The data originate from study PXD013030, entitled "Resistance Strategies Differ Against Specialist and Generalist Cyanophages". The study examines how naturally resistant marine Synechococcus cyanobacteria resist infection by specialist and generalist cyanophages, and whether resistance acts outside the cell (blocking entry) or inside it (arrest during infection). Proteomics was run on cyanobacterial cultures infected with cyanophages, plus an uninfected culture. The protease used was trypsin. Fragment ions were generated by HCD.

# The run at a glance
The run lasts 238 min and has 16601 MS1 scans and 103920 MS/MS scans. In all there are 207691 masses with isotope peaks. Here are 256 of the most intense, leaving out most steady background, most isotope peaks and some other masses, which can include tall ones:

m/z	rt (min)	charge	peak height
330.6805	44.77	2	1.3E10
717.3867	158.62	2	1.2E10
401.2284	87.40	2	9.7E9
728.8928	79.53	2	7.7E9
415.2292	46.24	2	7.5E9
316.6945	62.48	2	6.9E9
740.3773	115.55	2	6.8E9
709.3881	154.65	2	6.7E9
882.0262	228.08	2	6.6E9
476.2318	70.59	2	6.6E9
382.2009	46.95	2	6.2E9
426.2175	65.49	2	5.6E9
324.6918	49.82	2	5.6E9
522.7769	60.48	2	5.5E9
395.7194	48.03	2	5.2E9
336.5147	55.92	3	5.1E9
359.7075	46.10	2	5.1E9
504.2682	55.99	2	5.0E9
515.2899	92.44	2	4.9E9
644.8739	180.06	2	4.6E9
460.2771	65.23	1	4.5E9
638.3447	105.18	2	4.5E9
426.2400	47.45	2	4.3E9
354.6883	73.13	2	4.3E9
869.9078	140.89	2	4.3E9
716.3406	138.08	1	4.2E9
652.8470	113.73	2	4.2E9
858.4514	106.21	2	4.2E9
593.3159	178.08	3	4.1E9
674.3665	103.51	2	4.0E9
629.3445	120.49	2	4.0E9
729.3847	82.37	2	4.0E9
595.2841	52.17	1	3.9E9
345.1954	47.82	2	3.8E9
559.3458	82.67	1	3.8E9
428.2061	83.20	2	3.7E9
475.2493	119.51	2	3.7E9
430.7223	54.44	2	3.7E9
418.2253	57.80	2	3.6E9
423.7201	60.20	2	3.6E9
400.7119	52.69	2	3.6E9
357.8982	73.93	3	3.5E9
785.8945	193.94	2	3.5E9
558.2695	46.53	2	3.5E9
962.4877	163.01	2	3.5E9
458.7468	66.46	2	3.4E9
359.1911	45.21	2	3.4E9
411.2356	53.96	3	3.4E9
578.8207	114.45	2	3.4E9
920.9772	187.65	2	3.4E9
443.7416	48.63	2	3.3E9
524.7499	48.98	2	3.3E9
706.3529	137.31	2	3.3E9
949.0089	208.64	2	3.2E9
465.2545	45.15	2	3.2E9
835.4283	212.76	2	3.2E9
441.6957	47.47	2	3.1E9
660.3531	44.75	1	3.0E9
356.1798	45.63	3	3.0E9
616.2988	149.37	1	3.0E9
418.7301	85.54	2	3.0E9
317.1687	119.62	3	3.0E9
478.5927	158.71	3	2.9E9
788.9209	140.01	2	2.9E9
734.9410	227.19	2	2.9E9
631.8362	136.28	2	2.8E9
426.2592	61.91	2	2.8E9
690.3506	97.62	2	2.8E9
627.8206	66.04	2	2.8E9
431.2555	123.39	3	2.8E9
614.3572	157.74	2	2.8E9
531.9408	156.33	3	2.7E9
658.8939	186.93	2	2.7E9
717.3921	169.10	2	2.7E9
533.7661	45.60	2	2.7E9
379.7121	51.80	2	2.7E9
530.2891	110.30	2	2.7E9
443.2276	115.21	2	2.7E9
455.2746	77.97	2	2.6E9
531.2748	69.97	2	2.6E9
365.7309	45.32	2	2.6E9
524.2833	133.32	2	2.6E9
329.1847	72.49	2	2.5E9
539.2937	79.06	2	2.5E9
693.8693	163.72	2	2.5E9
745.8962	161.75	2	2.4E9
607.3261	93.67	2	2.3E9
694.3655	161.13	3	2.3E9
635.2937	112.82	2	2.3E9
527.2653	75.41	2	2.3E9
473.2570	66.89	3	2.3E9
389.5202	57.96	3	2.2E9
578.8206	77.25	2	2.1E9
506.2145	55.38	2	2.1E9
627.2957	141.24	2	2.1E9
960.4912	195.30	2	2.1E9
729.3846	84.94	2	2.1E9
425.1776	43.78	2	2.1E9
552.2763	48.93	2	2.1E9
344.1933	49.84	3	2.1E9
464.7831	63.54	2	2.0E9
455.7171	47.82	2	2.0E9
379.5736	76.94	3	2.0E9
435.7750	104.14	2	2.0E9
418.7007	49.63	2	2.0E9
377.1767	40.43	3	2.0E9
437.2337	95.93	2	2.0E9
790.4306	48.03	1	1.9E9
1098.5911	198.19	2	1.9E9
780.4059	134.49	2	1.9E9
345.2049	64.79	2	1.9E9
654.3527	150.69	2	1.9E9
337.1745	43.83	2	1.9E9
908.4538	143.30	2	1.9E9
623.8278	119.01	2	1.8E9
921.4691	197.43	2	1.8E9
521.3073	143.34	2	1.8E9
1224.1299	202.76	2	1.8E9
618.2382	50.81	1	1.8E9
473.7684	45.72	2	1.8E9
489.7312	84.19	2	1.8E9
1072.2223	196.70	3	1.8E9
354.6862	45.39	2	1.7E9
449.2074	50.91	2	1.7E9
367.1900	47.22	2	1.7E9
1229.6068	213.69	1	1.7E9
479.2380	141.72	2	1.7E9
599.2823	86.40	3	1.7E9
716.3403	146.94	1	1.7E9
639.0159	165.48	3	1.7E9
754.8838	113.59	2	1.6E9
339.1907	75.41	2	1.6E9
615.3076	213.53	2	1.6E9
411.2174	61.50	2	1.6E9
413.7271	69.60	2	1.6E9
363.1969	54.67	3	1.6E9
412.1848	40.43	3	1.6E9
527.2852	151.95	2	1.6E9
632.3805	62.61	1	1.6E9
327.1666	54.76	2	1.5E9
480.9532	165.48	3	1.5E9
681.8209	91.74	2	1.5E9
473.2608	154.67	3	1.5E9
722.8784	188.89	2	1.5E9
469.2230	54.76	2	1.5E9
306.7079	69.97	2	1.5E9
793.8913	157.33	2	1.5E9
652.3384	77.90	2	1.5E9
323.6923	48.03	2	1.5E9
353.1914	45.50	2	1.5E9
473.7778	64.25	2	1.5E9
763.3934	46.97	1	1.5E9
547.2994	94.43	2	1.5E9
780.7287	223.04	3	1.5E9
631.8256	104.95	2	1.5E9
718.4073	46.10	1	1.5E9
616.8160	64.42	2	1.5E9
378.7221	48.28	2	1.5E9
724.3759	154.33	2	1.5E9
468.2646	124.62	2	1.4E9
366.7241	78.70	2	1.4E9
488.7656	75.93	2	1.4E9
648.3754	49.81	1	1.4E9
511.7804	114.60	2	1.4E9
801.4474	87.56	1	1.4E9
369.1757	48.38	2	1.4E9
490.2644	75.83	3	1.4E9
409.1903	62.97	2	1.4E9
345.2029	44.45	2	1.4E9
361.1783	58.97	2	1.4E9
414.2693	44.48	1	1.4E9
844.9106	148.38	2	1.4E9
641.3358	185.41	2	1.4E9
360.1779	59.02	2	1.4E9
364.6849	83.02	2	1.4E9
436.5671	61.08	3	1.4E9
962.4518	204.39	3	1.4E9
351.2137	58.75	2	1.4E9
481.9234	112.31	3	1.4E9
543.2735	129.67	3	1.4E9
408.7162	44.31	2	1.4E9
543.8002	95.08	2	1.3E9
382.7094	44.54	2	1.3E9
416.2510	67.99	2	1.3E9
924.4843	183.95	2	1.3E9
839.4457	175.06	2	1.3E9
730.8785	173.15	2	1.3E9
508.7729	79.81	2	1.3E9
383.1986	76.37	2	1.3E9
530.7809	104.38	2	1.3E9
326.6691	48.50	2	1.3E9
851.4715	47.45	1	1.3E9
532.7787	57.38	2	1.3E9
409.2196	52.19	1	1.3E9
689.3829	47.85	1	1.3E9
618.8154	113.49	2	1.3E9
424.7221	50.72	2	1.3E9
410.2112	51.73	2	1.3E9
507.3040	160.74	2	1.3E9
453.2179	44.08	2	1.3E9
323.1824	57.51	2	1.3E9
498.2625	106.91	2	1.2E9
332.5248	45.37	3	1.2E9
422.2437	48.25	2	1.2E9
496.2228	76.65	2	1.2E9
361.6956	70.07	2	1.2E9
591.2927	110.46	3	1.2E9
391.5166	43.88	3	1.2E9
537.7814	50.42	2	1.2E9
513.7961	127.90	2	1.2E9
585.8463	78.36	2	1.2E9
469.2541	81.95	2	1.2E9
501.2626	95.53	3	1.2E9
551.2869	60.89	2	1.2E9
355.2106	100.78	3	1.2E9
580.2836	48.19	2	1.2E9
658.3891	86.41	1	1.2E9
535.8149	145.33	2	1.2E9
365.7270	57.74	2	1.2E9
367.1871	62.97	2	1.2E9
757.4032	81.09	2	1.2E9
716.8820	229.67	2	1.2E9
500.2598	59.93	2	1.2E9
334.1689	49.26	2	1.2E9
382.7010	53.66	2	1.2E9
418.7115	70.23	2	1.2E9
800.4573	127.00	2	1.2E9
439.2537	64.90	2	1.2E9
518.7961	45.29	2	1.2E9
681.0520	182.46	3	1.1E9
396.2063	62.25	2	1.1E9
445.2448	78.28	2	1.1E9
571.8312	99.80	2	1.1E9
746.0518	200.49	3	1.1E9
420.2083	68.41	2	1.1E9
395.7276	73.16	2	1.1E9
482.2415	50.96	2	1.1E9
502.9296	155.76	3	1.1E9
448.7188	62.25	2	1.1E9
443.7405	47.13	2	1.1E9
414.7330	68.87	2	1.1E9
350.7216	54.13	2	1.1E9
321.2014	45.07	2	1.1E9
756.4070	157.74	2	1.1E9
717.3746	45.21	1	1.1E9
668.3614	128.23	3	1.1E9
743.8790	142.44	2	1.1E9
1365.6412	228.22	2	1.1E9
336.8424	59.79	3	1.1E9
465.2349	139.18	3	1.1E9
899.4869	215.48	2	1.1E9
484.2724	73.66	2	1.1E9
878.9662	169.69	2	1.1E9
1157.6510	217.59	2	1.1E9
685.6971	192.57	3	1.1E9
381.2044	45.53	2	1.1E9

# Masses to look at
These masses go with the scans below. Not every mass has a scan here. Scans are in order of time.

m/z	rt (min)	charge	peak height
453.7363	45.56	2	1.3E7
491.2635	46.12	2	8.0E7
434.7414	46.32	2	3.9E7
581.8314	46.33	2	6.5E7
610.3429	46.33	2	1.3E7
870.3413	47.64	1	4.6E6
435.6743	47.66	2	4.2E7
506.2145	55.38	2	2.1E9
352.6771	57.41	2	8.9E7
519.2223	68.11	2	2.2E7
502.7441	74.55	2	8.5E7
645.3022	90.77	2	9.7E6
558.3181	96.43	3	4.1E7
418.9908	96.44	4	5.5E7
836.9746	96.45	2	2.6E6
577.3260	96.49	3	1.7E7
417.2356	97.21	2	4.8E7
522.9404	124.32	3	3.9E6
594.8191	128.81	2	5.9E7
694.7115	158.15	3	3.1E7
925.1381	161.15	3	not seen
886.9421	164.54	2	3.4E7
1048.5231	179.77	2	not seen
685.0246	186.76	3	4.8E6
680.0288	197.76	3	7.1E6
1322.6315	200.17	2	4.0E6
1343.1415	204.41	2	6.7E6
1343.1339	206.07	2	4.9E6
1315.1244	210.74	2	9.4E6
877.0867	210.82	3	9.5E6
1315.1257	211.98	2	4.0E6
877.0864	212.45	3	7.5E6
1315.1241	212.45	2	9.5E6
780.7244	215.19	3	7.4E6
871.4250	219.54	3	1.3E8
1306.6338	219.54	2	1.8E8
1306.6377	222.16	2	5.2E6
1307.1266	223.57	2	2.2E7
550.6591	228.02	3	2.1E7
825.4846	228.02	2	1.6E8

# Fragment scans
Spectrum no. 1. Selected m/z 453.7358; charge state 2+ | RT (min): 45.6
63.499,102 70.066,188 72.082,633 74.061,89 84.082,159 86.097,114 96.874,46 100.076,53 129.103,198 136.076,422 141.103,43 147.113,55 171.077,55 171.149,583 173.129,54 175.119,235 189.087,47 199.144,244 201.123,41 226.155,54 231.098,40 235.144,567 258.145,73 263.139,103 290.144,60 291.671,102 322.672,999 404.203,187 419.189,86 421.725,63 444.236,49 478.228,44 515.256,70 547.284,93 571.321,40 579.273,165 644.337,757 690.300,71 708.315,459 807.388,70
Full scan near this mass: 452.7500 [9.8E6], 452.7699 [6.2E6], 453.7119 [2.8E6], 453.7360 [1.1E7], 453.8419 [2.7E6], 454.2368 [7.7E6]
Annotation: 175.119 -> y1, 290.144 -> y2, 419.189 -> y3, 547.284 -> y4, 644.337 -> y5, 322.672 -> y5²⁺, 404.203 -> y6²⁺, 263.139 -> b2, 235.144 -> a2, 226.155 -> internal PK, 258.145 -> internal KE, 70.066 -> imm(P), 72.082 -> imm(V), 84.082 -> imm(K-NH3), 136.076 -> imm(Y)
Rank 1: VYPKEDR (prob. 90%)

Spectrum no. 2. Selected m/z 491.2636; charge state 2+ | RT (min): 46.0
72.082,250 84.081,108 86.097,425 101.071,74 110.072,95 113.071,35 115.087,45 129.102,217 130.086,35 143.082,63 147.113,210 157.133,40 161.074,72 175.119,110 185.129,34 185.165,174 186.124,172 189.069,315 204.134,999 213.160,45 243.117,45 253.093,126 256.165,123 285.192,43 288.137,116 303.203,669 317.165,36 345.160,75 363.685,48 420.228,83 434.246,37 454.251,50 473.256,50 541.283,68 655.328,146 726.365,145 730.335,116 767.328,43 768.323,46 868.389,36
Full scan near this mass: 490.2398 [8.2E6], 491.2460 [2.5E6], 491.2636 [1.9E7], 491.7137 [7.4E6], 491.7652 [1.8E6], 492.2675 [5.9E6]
Annotation: 175.119 -> y1, 454.251 -> y4, 541.283 -> y5, 655.328 -> y6, 726.365 -> y7, 363.685 -> y7²⁺, 420.228 -> y8²⁺, 143.082 -> b2, 256.165 -> b3, 115.087 -> a2, 86.097 -> imm(L/I), 110.072 -> imm(H)
Rank 1: AALANSAAHR (prob. 99%)

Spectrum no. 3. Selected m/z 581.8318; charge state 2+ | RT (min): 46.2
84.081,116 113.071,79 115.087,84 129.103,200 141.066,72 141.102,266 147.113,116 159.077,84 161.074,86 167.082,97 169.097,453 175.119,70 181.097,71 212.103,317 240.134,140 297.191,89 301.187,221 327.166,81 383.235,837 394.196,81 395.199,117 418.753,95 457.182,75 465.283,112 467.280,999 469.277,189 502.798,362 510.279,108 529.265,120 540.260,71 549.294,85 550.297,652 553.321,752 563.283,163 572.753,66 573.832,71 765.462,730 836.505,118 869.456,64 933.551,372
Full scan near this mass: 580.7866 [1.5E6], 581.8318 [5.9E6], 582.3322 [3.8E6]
Annotation: 147.113 -> y1, 301.187 -> y3, 469.277 -> y5, 765.462 -> y8, 383.235 -> y8²⁺, 836.505 -> y9, 418.753 -> y9²⁺, 933.551 -> y10, 467.280 -> y10²⁺, 502.798 -> y11²⁺, 159.077 -> b2, 327.166 -> b4, 129.103 -> y1-H2O, 141.066 -> b2-H2O, 212.103 -> b3-H2O, 141.102 -> internal AP-CO, 169.097 -> internal AP, 240.134 -> internal APA, 297.191 -> internal PAK, 465.283 -> internal PAPAK, 84.081 -> imm(K-NH3)
Rank 1: ASAPAPAKPAPGK (prob. 99%)

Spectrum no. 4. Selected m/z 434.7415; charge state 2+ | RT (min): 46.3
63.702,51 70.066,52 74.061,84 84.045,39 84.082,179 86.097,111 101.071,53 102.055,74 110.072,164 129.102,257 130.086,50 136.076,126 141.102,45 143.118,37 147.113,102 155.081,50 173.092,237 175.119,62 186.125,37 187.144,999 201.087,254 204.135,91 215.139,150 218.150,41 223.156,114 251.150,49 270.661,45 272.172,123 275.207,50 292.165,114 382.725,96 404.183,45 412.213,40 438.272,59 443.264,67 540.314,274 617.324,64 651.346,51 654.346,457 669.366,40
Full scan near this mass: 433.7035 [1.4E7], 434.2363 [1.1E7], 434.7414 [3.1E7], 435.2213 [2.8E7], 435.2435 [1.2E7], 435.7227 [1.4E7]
Annotation: 147.113 -> y1, 218.150 -> y2, 617.324 -> y6, 251.150 -> b2, 129.102 -> y1-H2O, 130.086 -> y1-NH3, 223.156 -> a2, 84.045 -> imm(E-H2O), 84.082 -> imm(K-NH3), 86.097 -> imm(L/I), 102.055 -> imm(E), 110.072 -> imm(H)
Rank 1: HIGEVNAK at M+1 (prob. 55%); else something unlisted (prob. 45%)

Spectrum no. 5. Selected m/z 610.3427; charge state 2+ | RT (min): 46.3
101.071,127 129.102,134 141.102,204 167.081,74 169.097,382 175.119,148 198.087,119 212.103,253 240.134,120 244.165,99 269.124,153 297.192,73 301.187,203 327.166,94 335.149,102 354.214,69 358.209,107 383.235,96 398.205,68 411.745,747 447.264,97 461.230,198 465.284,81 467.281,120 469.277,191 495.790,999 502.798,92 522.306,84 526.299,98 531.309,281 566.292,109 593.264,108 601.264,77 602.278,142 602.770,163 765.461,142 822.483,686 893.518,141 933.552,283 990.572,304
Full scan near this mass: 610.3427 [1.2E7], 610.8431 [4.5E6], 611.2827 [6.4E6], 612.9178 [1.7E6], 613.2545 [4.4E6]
Compared with scan 3, the neutral mass is about 57.02 Da heavier. Shared peaks include scan 3's b4, y3 and y5. Shifted by that mass, divided by the ion's charge: that scan's y8 to 822.483, y8²⁺ to 411.745, y9 to 893.518, y9²⁺ to 447.264, y10 to 990.572.
Annotation: 301.187 -> y3, 469.277 -> y5, 822.483 -> y8, 411.745 -> y8²⁺, 893.518 -> y9, 447.264 -> y9²⁺, 990.572 -> y10, 495.790 -> y10²⁺, 531.309 -> y11²⁺, 327.166 -> b4, 398.205 -> b5, 566.292 -> b7, 129.102 -> y1-H2O, 354.214 -> y4-H2O, 212.103 -> b3-H2O, 141.102 -> internal AP-CO, 169.097 -> internal AP, 240.134 -> internal APA, 522.306 -> internal PAPAK(cam)
Rank 1: ASAPAPAK(cam)PAPGK (prob. 70%); else something unlisted (prob. 30%)

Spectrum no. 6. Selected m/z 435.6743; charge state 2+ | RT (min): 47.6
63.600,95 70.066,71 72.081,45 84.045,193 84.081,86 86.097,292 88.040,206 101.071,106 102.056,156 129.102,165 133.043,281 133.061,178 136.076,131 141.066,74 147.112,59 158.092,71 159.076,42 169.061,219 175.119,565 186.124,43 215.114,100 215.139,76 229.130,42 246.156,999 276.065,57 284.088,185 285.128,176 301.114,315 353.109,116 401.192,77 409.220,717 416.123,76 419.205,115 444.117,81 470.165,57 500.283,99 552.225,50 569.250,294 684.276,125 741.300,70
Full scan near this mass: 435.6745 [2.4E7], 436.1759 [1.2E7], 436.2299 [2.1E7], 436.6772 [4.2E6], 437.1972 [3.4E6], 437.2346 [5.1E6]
Annotation: 175.119 -> y1, 246.156 -> y2, 409.220 -> y3, 569.250 -> y4, 285.128 -> y4²⁺, 684.276 -> y5, 741.300 -> y6, 158.092 -> y1-NH3, 229.130 -> y2-NH3, 552.225 -> y4-NH3, 169.061 -> b2-H2O, 284.088 -> b3-H2O, 444.117 -> b4-H2O, 102.056 -> a1, 159.076 -> a2, 276.065 -> internal DC(cam), 84.045 -> imm(E-H2O), 88.040 -> imm(D), 133.043 -> imm(C(cam)), 136.076 -> imm(Y)
Rank 1: EGDC(cam)YAR (prob. 99%)

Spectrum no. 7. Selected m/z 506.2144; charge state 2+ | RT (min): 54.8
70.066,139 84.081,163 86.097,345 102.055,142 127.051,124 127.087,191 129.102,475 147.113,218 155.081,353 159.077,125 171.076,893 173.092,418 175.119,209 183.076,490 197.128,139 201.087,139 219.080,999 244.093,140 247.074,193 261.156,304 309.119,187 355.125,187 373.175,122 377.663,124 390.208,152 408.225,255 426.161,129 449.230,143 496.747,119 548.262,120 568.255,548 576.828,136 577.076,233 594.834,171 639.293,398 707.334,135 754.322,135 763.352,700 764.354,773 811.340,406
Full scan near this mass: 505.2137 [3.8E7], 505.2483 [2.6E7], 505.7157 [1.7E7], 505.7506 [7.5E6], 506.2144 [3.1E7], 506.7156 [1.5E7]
Annotation: 147.113 -> y1, 261.156 -> y2, 408.225 -> y3, 568.255 -> y4, 639.293 -> y5, 754.322 -> y6, 377.663 -> y6²⁺, 811.340 -> y7, 201.087 -> b2, 129.102 -> y1-H2O, 183.076 -> b2-H2O, 355.125 -> b4-H2O, 426.161 -> b5-H2O, 102.055 -> a1, 173.092 -> a2, 244.093 -> internal AGD, 84.081 -> imm(K-NH3)
Rank 1: EAGDAC(cam)FNK (prob. 99%)

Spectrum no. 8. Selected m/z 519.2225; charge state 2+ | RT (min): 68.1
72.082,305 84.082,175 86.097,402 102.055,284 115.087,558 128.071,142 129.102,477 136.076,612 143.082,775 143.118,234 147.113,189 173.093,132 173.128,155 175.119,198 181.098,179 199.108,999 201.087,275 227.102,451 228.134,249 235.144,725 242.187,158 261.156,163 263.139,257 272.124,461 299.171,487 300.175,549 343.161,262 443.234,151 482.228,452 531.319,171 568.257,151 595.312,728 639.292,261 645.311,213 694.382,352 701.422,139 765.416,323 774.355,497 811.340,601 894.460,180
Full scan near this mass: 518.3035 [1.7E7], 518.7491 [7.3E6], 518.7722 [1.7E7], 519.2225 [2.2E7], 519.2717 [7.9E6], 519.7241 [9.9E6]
Relative to scan 7, the neutral mass is about 26.02 Da heavier. Recurring here: scan 7's y1, y2, y4, y5 and y7. Shifted by that mass: that scan's b2 to 227.102.
Annotation: 147.113 -> y1, 261.156 -> y2, 568.257 -> y4, 639.292 -> y5, 811.340 -> y7, 227.102 -> b2, 129.102 -> y1-H2O, 128.071 -> a1, 199.108 -> a2, 84.082 -> imm(K-NH3), 102.055 -> imm(E)
Rank 1: (+26)-EAGDAC(cam)FNK (prob. 80%); else something unlisted (prob. 20%)

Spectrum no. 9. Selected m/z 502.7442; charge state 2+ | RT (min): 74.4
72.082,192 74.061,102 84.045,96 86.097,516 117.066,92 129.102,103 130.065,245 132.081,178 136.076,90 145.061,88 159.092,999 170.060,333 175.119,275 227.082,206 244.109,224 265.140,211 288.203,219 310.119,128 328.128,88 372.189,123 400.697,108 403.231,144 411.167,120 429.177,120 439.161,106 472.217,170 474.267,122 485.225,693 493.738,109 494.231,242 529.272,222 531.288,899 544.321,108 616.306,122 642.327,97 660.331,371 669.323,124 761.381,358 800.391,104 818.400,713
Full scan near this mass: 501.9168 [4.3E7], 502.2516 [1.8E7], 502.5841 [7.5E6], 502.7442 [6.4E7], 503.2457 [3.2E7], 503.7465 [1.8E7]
Annotation: 175.119 -> y1, 403.231 -> y3, 474.267 -> y4, 531.288 -> y5, 660.331 -> y6, 761.381 -> y7, 818.400 -> y8, 244.109 -> b2, 642.327 -> y6-H2O, 372.189 -> y7-H2O²⁺, 800.391 -> y8-H2O, 400.697 -> y8-H2O²⁺, 493.738 -> precursor-H2O²⁺, 494.231 -> precursor-NH3²⁺, 72.082 -> imm(V), 74.061 -> imm(T), 84.045 -> imm(E-H2O), 159.092 -> imm(W)
Rank 1: WGTEGAVER (prob. 99%)

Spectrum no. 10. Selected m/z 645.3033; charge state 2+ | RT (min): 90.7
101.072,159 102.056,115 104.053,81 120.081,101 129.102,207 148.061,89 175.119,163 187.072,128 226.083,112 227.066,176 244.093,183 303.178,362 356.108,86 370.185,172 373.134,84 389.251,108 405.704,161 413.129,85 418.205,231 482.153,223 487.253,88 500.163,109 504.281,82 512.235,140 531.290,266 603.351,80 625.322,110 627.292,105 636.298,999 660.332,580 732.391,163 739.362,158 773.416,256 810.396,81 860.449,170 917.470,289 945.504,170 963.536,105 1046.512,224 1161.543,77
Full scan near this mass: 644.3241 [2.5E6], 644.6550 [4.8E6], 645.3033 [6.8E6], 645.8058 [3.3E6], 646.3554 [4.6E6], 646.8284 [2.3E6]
Annotation: 175.119 -> y1, 303.178 -> y3, 418.205 -> y4, 531.290 -> y5, 660.332 -> y6, 773.416 -> y7, 860.449 -> y8, 917.470 -> y9, 1046.512 -> y10, 1161.543 -> y11, 244.093 -> b2, 373.134 -> b3, 226.083 -> b2-H2O, 227.066 -> b2-NH3, 356.108 -> b3-NH3, 413.129 -> b4-NH3, 500.163 -> b5-NH3, 101.072 -> a1, 636.298 -> precursor-H2O²⁺, 187.072 -> internal EG, 102.056 -> imm(E)
Rank 1: QDEGSIELDGAR (prob. 99%)

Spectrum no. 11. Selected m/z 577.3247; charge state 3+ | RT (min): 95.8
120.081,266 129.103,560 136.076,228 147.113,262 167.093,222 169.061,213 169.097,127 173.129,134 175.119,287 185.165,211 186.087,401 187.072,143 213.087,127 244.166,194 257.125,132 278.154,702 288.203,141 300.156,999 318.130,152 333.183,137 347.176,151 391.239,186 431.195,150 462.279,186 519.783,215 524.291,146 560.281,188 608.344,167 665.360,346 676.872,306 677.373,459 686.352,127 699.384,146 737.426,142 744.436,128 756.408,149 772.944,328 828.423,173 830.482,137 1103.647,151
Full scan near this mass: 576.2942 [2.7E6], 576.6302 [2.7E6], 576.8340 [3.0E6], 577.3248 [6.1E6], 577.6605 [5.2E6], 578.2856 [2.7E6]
Annotation: 147.113 -> y1, 608.344 -> y5, 1103.647 -> y10, 737.426 -> y13²⁺, 772.944 -> y14²⁺, 186.087 -> b2, 257.125 -> b3, 129.103 -> y1-H2O, 169.061 -> b2-NH3, 300.156 -> internal IGE, 120.081 -> imm(F)
Rank 1: GQAGQK(cam)PALTIGEFKK (prob. 30%); else GQAGQKPALTIGEFK(cam)K (prob. 5%); else something unlisted (prob. 65%)
The peaks do not settle the modification site.

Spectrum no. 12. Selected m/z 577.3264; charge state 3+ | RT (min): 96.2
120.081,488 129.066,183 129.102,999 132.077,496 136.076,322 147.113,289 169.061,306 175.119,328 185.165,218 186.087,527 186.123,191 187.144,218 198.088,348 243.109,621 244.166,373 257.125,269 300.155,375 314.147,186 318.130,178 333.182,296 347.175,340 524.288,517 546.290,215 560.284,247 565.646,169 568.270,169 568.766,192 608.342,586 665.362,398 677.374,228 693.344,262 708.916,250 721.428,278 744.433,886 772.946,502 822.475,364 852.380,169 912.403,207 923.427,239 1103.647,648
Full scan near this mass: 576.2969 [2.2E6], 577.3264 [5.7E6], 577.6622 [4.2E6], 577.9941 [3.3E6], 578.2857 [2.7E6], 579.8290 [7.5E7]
Annotation: 147.113 -> y1, 608.342 -> y5, 721.428 -> y6, 822.475 -> y7, 1103.647 -> y10, 708.916 -> y12²⁺, 772.946 -> y14²⁺, 186.087 -> b2, 257.125 -> b3, 314.147 -> b4, 129.102 -> y1-H2O, 169.061 -> b2-NH3, 300.155 -> internal IGE, 120.081 -> imm(F)
Rank 1: GQAGQK(cam)PALTIGEFKK (prob. 65%); else (cam)-GQAGQKPALTIGEFKK (prob. 10%); else something unlisted (prob. 25%)
The peaks do not settle the modification site.

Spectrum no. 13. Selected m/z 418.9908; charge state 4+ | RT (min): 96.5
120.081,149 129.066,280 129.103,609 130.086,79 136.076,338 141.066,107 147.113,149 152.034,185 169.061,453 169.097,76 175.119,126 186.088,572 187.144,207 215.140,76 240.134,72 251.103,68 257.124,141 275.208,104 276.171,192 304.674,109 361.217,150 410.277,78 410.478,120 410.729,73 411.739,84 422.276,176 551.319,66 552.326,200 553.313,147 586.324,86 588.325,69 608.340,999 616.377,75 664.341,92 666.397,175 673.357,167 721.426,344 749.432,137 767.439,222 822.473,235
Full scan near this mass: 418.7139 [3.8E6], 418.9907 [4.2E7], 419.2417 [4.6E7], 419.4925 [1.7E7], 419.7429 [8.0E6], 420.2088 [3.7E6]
Annotation: 147.113 -> y1, 275.208 -> y2, 422.276 -> y3, 551.319 -> y4, 608.340 -> y5, 304.674 -> y5²⁺, 721.426 -> y6, 361.217 -> y6²⁺, 822.473 -> y7, 411.739 -> y7²⁺, 552.326 -> y10²⁺, 616.377 -> y11²⁺, 186.088 -> b2, 257.124 -> b3, 129.103 -> y1-H2O, 130.086 -> y1-NH3, 169.061 -> b2-NH3, 129.066 -> internal AG, 169.097 -> internal PA, 187.144 -> internal LT-CO, 215.140 -> internal LT, 276.171 -> internal FK, 410.277 -> internal KPAL, 120.081 -> imm(F)
Rank 1: GQAGQKPALTIGEFKK (prob. 99%)

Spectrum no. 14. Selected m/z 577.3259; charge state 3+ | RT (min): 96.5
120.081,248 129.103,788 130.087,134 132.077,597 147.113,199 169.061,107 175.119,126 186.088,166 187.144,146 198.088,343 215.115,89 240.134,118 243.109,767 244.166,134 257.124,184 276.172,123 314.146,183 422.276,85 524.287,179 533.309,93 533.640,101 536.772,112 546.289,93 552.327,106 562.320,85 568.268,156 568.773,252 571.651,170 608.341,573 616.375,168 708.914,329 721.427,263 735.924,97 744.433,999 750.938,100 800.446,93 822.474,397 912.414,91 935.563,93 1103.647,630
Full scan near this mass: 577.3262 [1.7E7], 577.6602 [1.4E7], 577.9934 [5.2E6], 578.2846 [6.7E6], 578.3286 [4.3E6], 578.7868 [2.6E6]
Relative to scan 13, the neutral mass is about 57.02 Da heavier. The peaks in common include that scan's y1, y3, y5, y6, y7, y10²⁺ and y11²⁺. Shifted by that mass: that scan's b2 to 243.109, b3 to 314.146.
Annotation: 147.113 -> y1, 422.276 -> y3, 608.341 -> y5, 721.427 -> y6, 822.474 -> y7, 935.563 -> y8, 1103.647 -> y10, 552.327 -> y10²⁺, 616.375 -> y11²⁺, 708.914 -> y13²⁺, 744.433 -> y14²⁺, 243.109 -> b2, 314.146 -> b3, 129.103 -> y1-H2O, 130.087 -> y1-NH3, 533.309 -> y4-H2O, 735.924 -> y14-NH3²⁺, 215.115 -> a2, 571.651 -> precursor-NH3³⁺, 186.088 -> internal GQ, 257.124 -> internal QAG, 276.172 -> internal FK, 120.081 -> imm(F)
Rank 1: (cam)-GQAGQKPALTIGEFKK (prob. 70%); else something unlisted (prob. 30%)

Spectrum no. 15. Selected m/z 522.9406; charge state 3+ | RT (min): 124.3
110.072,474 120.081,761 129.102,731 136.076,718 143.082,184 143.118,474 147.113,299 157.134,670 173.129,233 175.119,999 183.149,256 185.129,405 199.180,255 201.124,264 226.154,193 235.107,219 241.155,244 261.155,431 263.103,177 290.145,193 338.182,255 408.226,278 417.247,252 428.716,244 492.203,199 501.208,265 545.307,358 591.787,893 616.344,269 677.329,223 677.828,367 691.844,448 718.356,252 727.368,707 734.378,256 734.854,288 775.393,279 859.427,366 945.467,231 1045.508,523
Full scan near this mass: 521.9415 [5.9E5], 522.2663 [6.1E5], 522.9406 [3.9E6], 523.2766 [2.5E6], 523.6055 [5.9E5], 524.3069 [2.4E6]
Annotation: 175.119 -> y1, 417.247 -> y3, 545.307 -> y4, 616.344 -> y5, 859.427 -> y7, 1045.508 -> y8, 591.787 -> y9²⁺, 691.844 -> y11²⁺, 727.368 -> y12²⁺, 185.129 -> b2, 718.356 -> y12-H2O²⁺, 157.134 -> a2, 173.129 -> internal TV-CO, 201.124 -> internal TV, 338.182 -> internal TVH, 501.208 -> internal WNEA, 110.072 -> imm(H)
Rank 1: LATVHWNEAQLER (prob. 99%)

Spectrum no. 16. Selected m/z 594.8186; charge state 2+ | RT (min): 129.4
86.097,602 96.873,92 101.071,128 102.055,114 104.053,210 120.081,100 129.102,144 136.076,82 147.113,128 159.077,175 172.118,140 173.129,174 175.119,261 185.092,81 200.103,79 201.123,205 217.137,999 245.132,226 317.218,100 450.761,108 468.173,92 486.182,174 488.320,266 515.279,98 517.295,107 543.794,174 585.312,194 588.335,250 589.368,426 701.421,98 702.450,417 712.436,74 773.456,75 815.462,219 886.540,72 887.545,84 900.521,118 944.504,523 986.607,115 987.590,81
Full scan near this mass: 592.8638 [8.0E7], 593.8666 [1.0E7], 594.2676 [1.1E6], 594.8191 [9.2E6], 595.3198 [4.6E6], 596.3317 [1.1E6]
Annotation: 147.113 -> y1, 317.218 -> y3, 517.295 -> y5, 588.335 -> y6, 701.421 -> y7, 815.462 -> y8, 944.504 -> y9, 245.132 -> b2, 129.102 -> y1-H2O, 217.137 -> a2, 86.097 -> imm(L/I), 102.055 -> imm(E), 104.053 -> imm(M)
Rank 1: MIENLAAEGLK (prob. 99%)

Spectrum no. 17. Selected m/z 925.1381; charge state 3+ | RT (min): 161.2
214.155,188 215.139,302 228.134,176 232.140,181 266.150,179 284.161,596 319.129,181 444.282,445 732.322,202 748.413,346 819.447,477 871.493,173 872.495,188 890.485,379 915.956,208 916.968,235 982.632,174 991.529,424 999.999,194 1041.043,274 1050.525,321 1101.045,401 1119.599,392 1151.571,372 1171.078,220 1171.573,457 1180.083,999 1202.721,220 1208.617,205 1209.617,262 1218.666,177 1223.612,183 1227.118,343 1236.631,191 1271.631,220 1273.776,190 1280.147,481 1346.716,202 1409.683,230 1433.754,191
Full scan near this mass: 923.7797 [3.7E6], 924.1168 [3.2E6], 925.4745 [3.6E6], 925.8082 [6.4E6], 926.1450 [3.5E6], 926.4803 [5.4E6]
Annotation: 232.140 -> y2, 748.413 -> y7, 819.447 -> y8, 890.485 -> y9, 991.529 -> y10, 1119.599 -> y11, 1218.666 -> y12, 1346.716 -> y14, 999.999 -> y19²⁺, 1050.525 -> y20²⁺, 1101.045 -> y21²⁺, 1151.571 -> y22²⁺, 1180.083 -> y23²⁺, 1236.631 -> y24²⁺, 1280.147 -> y25²⁺, 215.139 -> b2, 1271.631 -> b25²⁺, 1171.078 -> y23-H2O²⁺, 1171.573 -> y23-NH3²⁺, 284.161 -> b3-H2O, 1409.683 -> b13-H2O, 228.134 -> internal VQ
Rank 1: ITSLGTTTNWTNHGAVQTAAGNFVVGR (prob. 99%)

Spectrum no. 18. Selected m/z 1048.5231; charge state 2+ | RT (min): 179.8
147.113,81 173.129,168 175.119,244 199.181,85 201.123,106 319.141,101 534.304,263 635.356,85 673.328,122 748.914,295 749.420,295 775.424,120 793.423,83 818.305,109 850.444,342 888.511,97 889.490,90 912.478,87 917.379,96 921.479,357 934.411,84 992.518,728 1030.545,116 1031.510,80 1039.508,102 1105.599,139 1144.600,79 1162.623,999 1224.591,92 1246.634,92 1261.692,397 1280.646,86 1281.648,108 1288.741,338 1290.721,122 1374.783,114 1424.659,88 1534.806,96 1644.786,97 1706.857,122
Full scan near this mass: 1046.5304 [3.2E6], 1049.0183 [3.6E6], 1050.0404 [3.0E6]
Annotation: 175.119 -> y1, 534.304 -> y4, 635.356 -> y5, 793.423 -> y7, 850.444 -> y8, 921.479 -> y9, 992.518 -> y10, 1105.599 -> y11, 1162.623 -> y12, 1261.692 -> y13, 1374.783 -> y14, 1534.806 -> y15, 1706.857 -> y17, 319.141 -> b3, 934.411 -> b9, 917.379 -> b9-NH3, 1039.508 -> precursor-H2O²⁺
Rank 1: GFNAGDC(cam)LVGIAAGGTTPYVR (prob. 90%)

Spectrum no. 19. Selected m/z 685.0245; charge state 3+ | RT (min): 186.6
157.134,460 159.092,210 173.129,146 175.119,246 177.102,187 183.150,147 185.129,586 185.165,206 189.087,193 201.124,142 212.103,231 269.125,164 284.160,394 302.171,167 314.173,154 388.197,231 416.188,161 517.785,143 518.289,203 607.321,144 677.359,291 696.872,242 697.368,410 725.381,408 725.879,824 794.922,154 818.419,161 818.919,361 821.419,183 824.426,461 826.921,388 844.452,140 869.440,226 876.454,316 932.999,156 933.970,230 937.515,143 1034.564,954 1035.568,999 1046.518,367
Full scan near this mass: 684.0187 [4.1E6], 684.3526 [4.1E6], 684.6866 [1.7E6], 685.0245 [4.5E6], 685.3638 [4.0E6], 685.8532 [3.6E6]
Annotation: 1046.518 -> y10, 826.921 -> y15²⁺, 876.454 -> y16²⁺, 932.999 -> y17²⁺, 189.087 -> b2, 302.171 -> b3, 794.922 -> y15-CH4SO²⁺, 844.452 -> y16-CH4SO²⁺, 284.160 -> b3-H2O
Rank 1: STLVNELLHPALEN(deam)GLGM(ox)K (prob. 45%); else something unlisted (prob. 55%)

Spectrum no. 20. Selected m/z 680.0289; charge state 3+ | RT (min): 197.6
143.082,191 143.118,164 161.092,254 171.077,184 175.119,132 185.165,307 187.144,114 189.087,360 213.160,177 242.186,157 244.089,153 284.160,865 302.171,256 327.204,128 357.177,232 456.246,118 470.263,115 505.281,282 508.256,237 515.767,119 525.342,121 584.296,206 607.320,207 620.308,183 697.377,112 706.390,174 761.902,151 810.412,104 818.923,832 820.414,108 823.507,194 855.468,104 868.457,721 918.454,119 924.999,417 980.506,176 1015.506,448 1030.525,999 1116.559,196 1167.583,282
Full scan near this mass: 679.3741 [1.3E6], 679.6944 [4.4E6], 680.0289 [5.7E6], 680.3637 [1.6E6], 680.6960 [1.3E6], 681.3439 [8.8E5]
Annotation: 505.281 -> y5, 620.308 -> y6, 1030.525 -> y10, 515.767 -> y10²⁺, 1167.583 -> y11, 584.296 -> y11²⁺, 697.377 -> y13²⁺, 761.902 -> y14²⁺, 818.923 -> y15²⁺, 868.457 -> y16²⁺, 924.999 -> y17²⁺, 189.087 -> b2, 302.171 -> b3, 810.412 -> y15-NH3²⁺, 171.077 -> b2-H2O, 284.160 -> b3-H2O, 161.092 -> a2, 185.165 -> internal LV-CO, 213.160 -> internal LV, 327.204 -> internal LVN, 357.177 -> internal NEL, 456.246 -> internal LVNE, 470.263 -> internal NELL
Rank 1: STLVNELLHPALEN(deam)GLGMK at M+1 (prob. 55%); else something unlisted (prob. 45%)

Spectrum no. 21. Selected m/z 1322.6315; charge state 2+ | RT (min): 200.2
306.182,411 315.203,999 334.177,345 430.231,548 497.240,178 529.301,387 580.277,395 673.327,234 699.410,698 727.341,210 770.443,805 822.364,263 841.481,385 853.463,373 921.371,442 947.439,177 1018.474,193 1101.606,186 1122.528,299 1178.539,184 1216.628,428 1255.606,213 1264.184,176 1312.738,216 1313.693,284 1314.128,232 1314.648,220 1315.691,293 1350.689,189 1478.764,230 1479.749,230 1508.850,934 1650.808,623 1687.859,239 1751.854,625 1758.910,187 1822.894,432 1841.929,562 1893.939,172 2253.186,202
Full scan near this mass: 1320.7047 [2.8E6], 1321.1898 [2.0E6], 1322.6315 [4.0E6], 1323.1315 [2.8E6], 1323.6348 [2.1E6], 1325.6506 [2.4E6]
Annotation: 315.203 -> y3, 430.231 -> y4, 529.301 -> y5, 699.410 -> y7, 770.443 -> y8, 841.481 -> y9, 1122.528 -> y22²⁺, 1313.693 -> y13-H2O, 1178.539 -> y23-NH3²⁺, 1314.128 -> precursor-NH3²⁺
Rank 1: AISEGYNAATGDYVDM(diox)LAAGIVDPAK (prob. 35%); else something unlisted (prob. 65%)

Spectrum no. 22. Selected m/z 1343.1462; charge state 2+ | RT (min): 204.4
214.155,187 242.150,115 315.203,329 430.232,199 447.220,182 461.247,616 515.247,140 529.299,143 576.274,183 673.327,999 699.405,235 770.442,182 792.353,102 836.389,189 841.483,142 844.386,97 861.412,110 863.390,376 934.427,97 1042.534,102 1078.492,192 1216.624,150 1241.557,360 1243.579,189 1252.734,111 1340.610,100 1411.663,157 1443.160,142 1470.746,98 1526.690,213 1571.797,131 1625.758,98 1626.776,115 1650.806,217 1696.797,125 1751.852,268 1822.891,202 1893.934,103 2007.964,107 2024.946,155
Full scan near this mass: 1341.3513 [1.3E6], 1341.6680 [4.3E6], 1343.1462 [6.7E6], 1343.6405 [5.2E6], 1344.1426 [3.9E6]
Annotation: 315.203 -> y3, 430.232 -> y4, 529.299 -> y5, 699.405 -> y7, 770.442 -> y8, 841.483 -> y9, 1216.624 -> y12, 1650.806 -> y16, 1751.852 -> y17, 1822.891 -> y18, 1893.934 -> y19, 2007.964 -> y20, 242.150 -> b2, 515.247 -> b5, 792.353 -> b7, 863.390 -> b8, 934.427 -> b9, 214.155 -> a2
Rank 1: (cam)-AISEGYNAATGDYVDM(ox)LAAGIVDPAK (prob. 70%); else something unlisted (prob. 30%)

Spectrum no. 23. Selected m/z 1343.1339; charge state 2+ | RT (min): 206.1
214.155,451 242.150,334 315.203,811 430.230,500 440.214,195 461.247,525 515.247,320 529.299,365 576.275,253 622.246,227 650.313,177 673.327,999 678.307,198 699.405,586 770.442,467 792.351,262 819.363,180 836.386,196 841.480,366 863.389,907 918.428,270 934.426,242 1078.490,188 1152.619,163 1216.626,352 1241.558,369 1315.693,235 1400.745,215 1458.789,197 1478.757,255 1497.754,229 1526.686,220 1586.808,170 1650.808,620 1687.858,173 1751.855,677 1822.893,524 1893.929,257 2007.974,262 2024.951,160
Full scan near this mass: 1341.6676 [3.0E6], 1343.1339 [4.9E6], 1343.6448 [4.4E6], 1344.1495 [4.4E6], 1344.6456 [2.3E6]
Annotation: 315.203 -> y3, 430.230 -> y4, 529.299 -> y5, 699.405 -> y7, 770.442 -> y8, 841.480 -> y9, 1216.626 -> y12, 1315.693 -> y13, 1478.757 -> y14, 1650.808 -> y16, 1751.855 -> y17, 1822.893 -> y18, 1893.929 -> y19, 2007.974 -> y20, 242.150 -> b2, 515.247 -> b5, 678.307 -> b6, 792.351 -> b7, 863.389 -> b8, 934.426 -> b9, 1586.808 -> y16-CH4SO, 1687.858 -> y17-CH4SO, 440.214 -> b4-H2O, 214.155 -> a2, 650.313 -> a6
Rank 1: (cam)-AISEGYNAATGDYVDM(ox)LAAGIVDPAK (prob. 55%); else something unlisted (prob. 45%)

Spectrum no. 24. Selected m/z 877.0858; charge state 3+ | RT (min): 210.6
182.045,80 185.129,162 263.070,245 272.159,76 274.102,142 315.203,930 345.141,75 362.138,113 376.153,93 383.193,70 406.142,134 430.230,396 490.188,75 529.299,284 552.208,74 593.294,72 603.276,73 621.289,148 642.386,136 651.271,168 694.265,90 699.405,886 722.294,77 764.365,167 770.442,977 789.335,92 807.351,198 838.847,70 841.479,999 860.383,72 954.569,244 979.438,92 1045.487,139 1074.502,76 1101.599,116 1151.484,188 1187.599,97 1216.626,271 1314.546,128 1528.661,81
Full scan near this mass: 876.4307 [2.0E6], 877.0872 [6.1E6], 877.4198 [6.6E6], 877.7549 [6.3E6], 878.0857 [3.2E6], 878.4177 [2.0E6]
Annotation: 315.203 -> y3, 430.230 -> y4, 529.299 -> y5, 642.386 -> y6, 699.405 -> y7, 770.442 -> y8, 841.479 -> y9, 954.569 -> y10, 1101.599 -> y11, 1216.626 -> y12, 185.129 -> b2, 272.159 -> b3, 621.289 -> b6, 807.351 -> b8, 979.438 -> b10, 1151.484 -> b12, 1314.546 -> b13, 383.193 -> b4-H2O, 603.276 -> b6-H2O, 789.335 -> b8-H2O, 860.383 -> b9-H2O, 593.294 -> a6, 263.070 -> internal DM(ox), 274.102 -> internal SEG, 345.141 -> internal ATGD, 362.138 -> internal VDM(ox), 376.153 -> internal DM(ox)L
Rank 1: AISEGYN(deam)AATGDYVDM(ox)LAAGIVDPAK (prob. 95%)

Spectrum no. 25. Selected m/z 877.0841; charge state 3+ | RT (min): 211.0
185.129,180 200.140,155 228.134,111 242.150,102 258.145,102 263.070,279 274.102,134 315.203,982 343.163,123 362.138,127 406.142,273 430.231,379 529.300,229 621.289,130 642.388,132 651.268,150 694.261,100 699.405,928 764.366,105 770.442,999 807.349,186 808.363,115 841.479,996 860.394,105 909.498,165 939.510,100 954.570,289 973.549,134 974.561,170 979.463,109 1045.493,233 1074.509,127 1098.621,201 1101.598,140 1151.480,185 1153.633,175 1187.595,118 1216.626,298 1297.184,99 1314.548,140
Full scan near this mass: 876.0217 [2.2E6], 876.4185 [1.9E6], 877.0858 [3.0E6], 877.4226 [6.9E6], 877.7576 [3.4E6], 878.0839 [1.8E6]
The same precursor as scan 24 and at about the same time. Shared peaks include that scan's y5, y6, y7, y8, y9, y10, y11 and y12.
Annotation: 315.203 -> y3, 430.231 -> y4, 529.300 -> y5, 642.388 -> y6, 699.405 -> y7, 770.442 -> y8, 841.479 -> y9, 954.570 -> y10, 1101.598 -> y11, 1216.626 -> y12, 185.129 -> b2, 621.289 -> b6, 807.349 -> b8, 1151.480 -> b12, 1314.548 -> b13, 200.140 -> y2-H2O, 242.150 -> internal AGI, 263.070 -> internal DM(ox), 274.102 -> internal SEG, 362.138 -> internal VDM(ox)
Rank 1: AISEGYN(deam)AATGDYVDM(ox)LAAGIVDPAK (prob. 95%)

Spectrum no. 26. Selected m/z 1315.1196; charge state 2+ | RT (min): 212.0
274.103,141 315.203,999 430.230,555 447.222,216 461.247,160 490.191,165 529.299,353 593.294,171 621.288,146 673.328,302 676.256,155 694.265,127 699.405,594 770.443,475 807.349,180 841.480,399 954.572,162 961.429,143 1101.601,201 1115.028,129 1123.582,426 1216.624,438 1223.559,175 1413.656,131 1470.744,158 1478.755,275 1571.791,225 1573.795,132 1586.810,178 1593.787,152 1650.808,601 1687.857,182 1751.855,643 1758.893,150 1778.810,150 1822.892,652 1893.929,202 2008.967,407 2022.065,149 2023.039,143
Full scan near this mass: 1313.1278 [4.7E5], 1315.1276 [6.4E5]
The same neutral mass as scan 25, in a different charge state. The peaks in common include that scan's y4, y5, y7, y8, y9, y10, y11 and y12.
Annotation: 315.203 -> y3, 430.230 -> y4, 529.299 -> y5, 699.405 -> y7, 770.443 -> y8, 841.480 -> y9, 954.572 -> y10, 1101.601 -> y11, 1216.624 -> y12, 1478.755 -> y14, 1593.787 -> y15, 1650.808 -> y16, 1751.855 -> y17, 1822.892 -> y18, 1893.929 -> y19, 2008.967 -> y20, 1115.028 -> y22²⁺, 621.288 -> b6, 807.349 -> b8, 1586.810 -> y16-CH4SO, 1687.857 -> y17-CH4SO, 1758.893 -> y18-CH4SO, 961.429 -> b10-H2O, 593.294 -> a6, 274.103 -> internal SEG
Rank 1: AISEGYN(deam)AATGDYVDM(ox)LAAGIVDPAK (prob. 98%)

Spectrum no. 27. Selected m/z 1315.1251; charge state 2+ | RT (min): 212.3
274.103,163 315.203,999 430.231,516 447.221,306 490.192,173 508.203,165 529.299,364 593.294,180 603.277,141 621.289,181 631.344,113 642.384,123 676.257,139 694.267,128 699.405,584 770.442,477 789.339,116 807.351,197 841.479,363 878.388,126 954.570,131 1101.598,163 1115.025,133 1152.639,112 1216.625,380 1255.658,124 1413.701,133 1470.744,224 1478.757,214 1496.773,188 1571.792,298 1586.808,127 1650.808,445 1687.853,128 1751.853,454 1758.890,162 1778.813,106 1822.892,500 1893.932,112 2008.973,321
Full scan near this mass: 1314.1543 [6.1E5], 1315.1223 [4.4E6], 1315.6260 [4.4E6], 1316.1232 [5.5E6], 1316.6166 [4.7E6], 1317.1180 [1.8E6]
Same neutral mass as scan 24, at another charge, but 2 min later. The peaks in common include that scan's y5, y6, y7, y8, y9, y10, y11 and y12.
Annotation: 315.203 -> y3, 430.231 -> y4, 529.299 -> y5, 642.384 -> y6, 699.405 -> y7, 770.442 -> y8, 841.479 -> y9, 954.570 -> y10, 1101.598 -> y11, 1216.625 -> y12, 1478.757 -> y14, 1650.808 -> y16, 1751.853 -> y17, 1822.892 -> y18, 1893.932 -> y19, 2008.973 -> y20, 1115.025 -> y22²⁺, 621.289 -> b6, 807.351 -> b8, 878.388 -> b9, 1586.808 -> y16-CH4SO, 1687.853 -> y17-CH4SO, 1758.890 -> y18-CH4SO, 603.277 -> b6-H2O, 789.339 -> b8-H2O, 593.294 -> a6, 274.103 -> internal SEG
Rank 1: AISEGYN(deam)AATGDYVDM(ox)LAAGIVDPAK (prob. 98%)

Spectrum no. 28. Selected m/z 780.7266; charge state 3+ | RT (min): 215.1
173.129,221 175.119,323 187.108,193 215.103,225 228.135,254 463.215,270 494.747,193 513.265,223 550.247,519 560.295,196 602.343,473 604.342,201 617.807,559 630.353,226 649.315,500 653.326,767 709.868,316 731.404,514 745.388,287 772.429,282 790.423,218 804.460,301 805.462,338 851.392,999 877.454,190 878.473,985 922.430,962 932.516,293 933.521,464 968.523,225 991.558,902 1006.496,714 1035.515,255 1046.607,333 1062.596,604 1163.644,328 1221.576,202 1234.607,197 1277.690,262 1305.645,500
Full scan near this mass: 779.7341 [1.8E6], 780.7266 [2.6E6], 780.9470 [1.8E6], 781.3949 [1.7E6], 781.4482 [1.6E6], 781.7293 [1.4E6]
Annotation: 463.215 -> y4, 550.247 -> y5, 649.315 -> y6, 851.392 -> y8, 922.430 -> y9, 1035.515 -> y10, 1221.576 -> y12, 602.343 -> b5, 790.423 -> b7, 877.454 -> b8, 1006.496 -> b9, 560.295 -> b10²⁺, 1234.607 -> b11, 617.807 -> b11²⁺, 1305.645 -> b12, 653.326 -> b12²⁺, 709.868 -> b13²⁺, 745.388 -> b14²⁺, 494.747 -> b9-H2O²⁺, 187.108 -> internal VS
Rank 1: RGQFISTSEIDALAAMVSDSNK (prob. 99%)

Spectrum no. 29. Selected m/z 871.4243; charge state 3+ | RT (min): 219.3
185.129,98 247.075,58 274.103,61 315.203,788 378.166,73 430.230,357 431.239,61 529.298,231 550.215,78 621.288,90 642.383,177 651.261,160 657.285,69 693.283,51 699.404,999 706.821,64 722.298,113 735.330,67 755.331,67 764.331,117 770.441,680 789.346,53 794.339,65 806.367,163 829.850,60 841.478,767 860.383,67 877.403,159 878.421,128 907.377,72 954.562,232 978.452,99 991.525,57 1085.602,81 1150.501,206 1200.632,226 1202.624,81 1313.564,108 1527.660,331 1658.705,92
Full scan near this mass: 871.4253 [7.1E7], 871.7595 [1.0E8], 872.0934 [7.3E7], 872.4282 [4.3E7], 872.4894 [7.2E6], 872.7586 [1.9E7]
Compared with scan 26, the neutral mass is about 16.97 Da lighter. Recurring here: scan 26's b6, y3, y4, y5, y7, y8, y9 and y10.
Annotation: 315.203 -> y3, 430.230 -> y4, 529.298 -> y5, 642.383 -> y6, 699.404 -> y7, 770.441 -> y8, 841.478 -> y9, 954.562 -> y10, 1085.602 -> y11, 1200.632 -> y12, 185.129 -> b2, 621.288 -> b6, 735.330 -> b7, 806.367 -> b8, 877.403 -> b9, 978.452 -> b10, 1150.501 -> b12, 1313.564 -> b13, 1527.660 -> b15, 1658.705 -> b16, 789.346 -> b8-NH3, 860.383 -> b9-NH3, 247.075 -> internal DM, 274.103 -> internal SEG, 378.166 -> internal DYV
Rank 1: AISEGYNAATGDYVDMLAAGIVDPAK (prob. 99%)

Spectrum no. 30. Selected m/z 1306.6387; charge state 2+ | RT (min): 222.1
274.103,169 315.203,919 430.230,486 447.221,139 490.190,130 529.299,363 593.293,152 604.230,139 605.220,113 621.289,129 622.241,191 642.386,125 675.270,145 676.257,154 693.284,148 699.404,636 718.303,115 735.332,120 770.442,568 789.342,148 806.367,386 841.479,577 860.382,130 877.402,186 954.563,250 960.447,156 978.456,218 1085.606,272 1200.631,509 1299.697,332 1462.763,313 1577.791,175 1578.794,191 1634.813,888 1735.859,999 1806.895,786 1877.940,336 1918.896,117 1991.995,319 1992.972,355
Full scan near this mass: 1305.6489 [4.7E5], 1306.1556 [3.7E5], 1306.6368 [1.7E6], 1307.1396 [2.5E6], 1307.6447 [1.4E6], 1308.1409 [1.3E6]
The same neutral mass as scan 29, at another charge, but 3 min later. Recurring here: that scan's y5, y6, y7, y8, y9, y10, y11 and y12.
Annotation: 315.203 -> y3, 430.230 -> y4, 529.299 -> y5, 642.386 -> y6, 699.404 -> y7, 770.442 -> y8, 841.479 -> y9, 954.563 -> y10, 1085.606 -> y11, 1200.631 -> y12, 1299.697 -> y13, 1462.763 -> y14, 1577.791 -> y15, 1634.813 -> y16, 1735.859 -> y17, 1806.895 -> y18, 1877.940 -> y19, 621.289 -> b6, 735.332 -> b7, 806.367 -> b8, 877.402 -> b9, 978.456 -> b10, 718.303 -> b7-NH3, 789.342 -> b8-NH3, 860.382 -> b9-NH3, 960.447 -> b10-H2O, 593.293 -> a6, 274.103 -> internal SEG, 1578.794 -> y15 isotope
Rank 1: AISEGYNAATGDYVDMLAAGIVDPAK (prob. 99%)

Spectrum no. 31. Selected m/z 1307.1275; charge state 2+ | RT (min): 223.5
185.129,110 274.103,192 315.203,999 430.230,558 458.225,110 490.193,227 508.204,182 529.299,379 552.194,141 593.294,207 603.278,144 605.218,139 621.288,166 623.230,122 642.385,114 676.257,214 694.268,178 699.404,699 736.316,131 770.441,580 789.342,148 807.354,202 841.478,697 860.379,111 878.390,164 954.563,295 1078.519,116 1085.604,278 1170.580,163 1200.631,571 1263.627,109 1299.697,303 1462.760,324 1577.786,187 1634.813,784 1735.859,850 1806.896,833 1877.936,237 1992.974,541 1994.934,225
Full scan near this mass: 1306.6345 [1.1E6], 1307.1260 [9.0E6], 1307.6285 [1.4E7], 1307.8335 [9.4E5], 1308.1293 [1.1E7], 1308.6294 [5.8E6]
Relative to scan 30, this peptide measures about 0.98 Da heavier. Recurring here: scan 30's y12, y13, y14, y15, y16, y17, y18 and y19. Moved by the same mass: that scan's b7 to 736.316, b8 to 807.354, b9 to 878.390.
Annotation: 315.203 -> y3, 430.230 -> y4, 529.299 -> y5, 642.385 -> y6, 699.404 -> y7, 770.441 -> y8, 841.478 -> y9, 954.563 -> y10, 1085.604 -> y11, 1200.631 -> y12, 1299.697 -> y13, 1462.760 -> y14, 1577.786 -> y15, 1634.813 -> y16, 1735.859 -> y17, 1806.896 -> y18, 1877.936 -> y19, 1992.974 -> y20, 1078.519 -> y21²⁺, 185.129 -> b2, 458.225 -> b5, 621.288 -> b6, 736.316 -> b7, 807.354 -> b8, 878.390 -> b9, 603.278 -> b6-H2O, 789.342 -> b8-H2O, 860.379 -> b9-H2O, 593.294 -> a6, 274.103 -> internal SEG
Rank 1: AISEGYN(deam)AATGDYVDMLAAGIVDPAK (prob. 99%)

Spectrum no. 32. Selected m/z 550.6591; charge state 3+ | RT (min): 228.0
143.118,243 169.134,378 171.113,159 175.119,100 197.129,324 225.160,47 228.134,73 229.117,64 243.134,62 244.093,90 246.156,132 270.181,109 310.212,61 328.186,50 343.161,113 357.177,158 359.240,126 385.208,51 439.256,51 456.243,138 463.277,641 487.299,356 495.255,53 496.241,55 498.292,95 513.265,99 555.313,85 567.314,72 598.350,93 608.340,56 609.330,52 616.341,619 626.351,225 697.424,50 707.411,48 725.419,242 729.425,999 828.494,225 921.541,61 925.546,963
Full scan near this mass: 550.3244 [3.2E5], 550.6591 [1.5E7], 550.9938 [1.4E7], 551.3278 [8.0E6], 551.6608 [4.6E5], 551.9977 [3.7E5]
Annotation: 175.119 -> y1, 246.156 -> y2, 359.240 -> y3, 487.299 -> y4, 616.341 -> y5, 729.425 -> y6, 828.494 -> y7, 925.546 -> y8, 463.277 -> y8²⁺, 171.113 -> b2, 270.181 -> b3, 513.265 -> b5, 626.351 -> b6, 725.419 -> b7, 921.541 -> b9, 495.255 -> b5-H2O, 496.241 -> b5-NH3, 608.340 -> b6-H2O, 609.330 -> b6-NH3, 707.411 -> b7-H2O, 143.118 -> a2, 697.424 -> a7, 169.134 -> internal VP-CO, 197.129 -> internal VP, 228.134 -> internal VQ, 229.117 -> internal DL, 243.134 -> internal LE, 244.093 -> internal QD, 310.212 -> internal LVP, 328.186 -> internal DLV, 343.161 -> internal VQD, 357.177 -> internal QDL, 439.256 -> internal PVLE, 456.243 -> internal LVQD, 567.314 -> internal PVLEQ
Rank 1: GLVQDLVPVLEQIAR (prob. 99%)

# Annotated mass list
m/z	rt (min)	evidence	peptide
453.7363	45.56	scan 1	VYPKEDR
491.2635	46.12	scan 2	AALANSAAHR
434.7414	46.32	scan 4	HIGEVNAK at M+1 (uncertain)
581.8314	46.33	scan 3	ASAPAPAKPAPGK
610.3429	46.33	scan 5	ASAPAPAK(cam)PAPGK (uncertain)
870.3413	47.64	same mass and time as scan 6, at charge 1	EGDC(cam)YAR
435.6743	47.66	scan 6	EGDC(cam)YAR
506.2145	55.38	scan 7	EAGDAC(cam)FNK
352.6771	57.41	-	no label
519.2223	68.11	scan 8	(+26)-EAGDAC(cam)FNK (uncertain)
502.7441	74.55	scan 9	WGTEGAVER
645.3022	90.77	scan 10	QDEGSIELDGAR
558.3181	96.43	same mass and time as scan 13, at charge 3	GQAGQKPALTIGEFKK
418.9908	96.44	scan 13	GQAGQKPALTIGEFKK
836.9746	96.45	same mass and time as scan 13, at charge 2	GQAGQKPALTIGEFKK
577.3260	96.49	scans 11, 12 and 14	(cam)-GQAGQKPALTIGEFKK (uncertain)
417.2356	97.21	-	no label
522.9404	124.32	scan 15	LATVHWNEAQLER
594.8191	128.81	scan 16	MIENLAAEGLK
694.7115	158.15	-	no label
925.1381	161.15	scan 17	ITSLGTTTNWTNHGAVQTAAGNFVVGR
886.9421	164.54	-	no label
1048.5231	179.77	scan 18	GFNAGDC(cam)LVGIAAGGTTPYVR
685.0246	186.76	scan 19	STLVNELLHPALEN(deam)GLGM(ox)K (only a guess)
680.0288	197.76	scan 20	STLVNELLHPALEN(deam)GLGMK at M+1 (uncertain)
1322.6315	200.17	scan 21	AISEGYNAATGDYVDM(diox)LAAGIVDPAK (only a guess)
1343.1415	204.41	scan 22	(cam)-AISEGYNAATGDYVDM(ox)LAAGIVDPAK (uncertain)
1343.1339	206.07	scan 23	(cam)-AISEGYNAATGDYVDM(ox)LAAGIVDPAK (uncertain)
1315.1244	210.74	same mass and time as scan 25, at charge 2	AISEGYN(deam)AATGDYVDM(ox)LAAGIVDPAK
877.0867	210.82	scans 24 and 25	AISEGYN(deam)AATGDYVDM(ox)LAAGIVDPAK
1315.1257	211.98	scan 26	AISEGYN(deam)AATGDYVDM(ox)LAAGIVDPAK
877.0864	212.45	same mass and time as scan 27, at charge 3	AISEGYN(deam)AATGDYVDM(ox)LAAGIVDPAK
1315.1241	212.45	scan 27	AISEGYN(deam)AATGDYVDM(ox)LAAGIVDPAK
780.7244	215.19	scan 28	RGQFISTSEIDALAAMVSDSNK
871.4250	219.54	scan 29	AISEGYNAATGDYVDMLAAGIVDPAK
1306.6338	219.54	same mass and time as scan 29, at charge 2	AISEGYNAATGDYVDMLAAGIVDPAK
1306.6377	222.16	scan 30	AISEGYNAATGDYVDMLAAGIVDPAK
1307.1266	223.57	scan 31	AISEGYN(deam)AATGDYVDMLAAGIVDPAK
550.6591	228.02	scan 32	GLVQDLVPVLEQIAR
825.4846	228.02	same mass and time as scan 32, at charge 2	GLVQDLVPVLEQIAR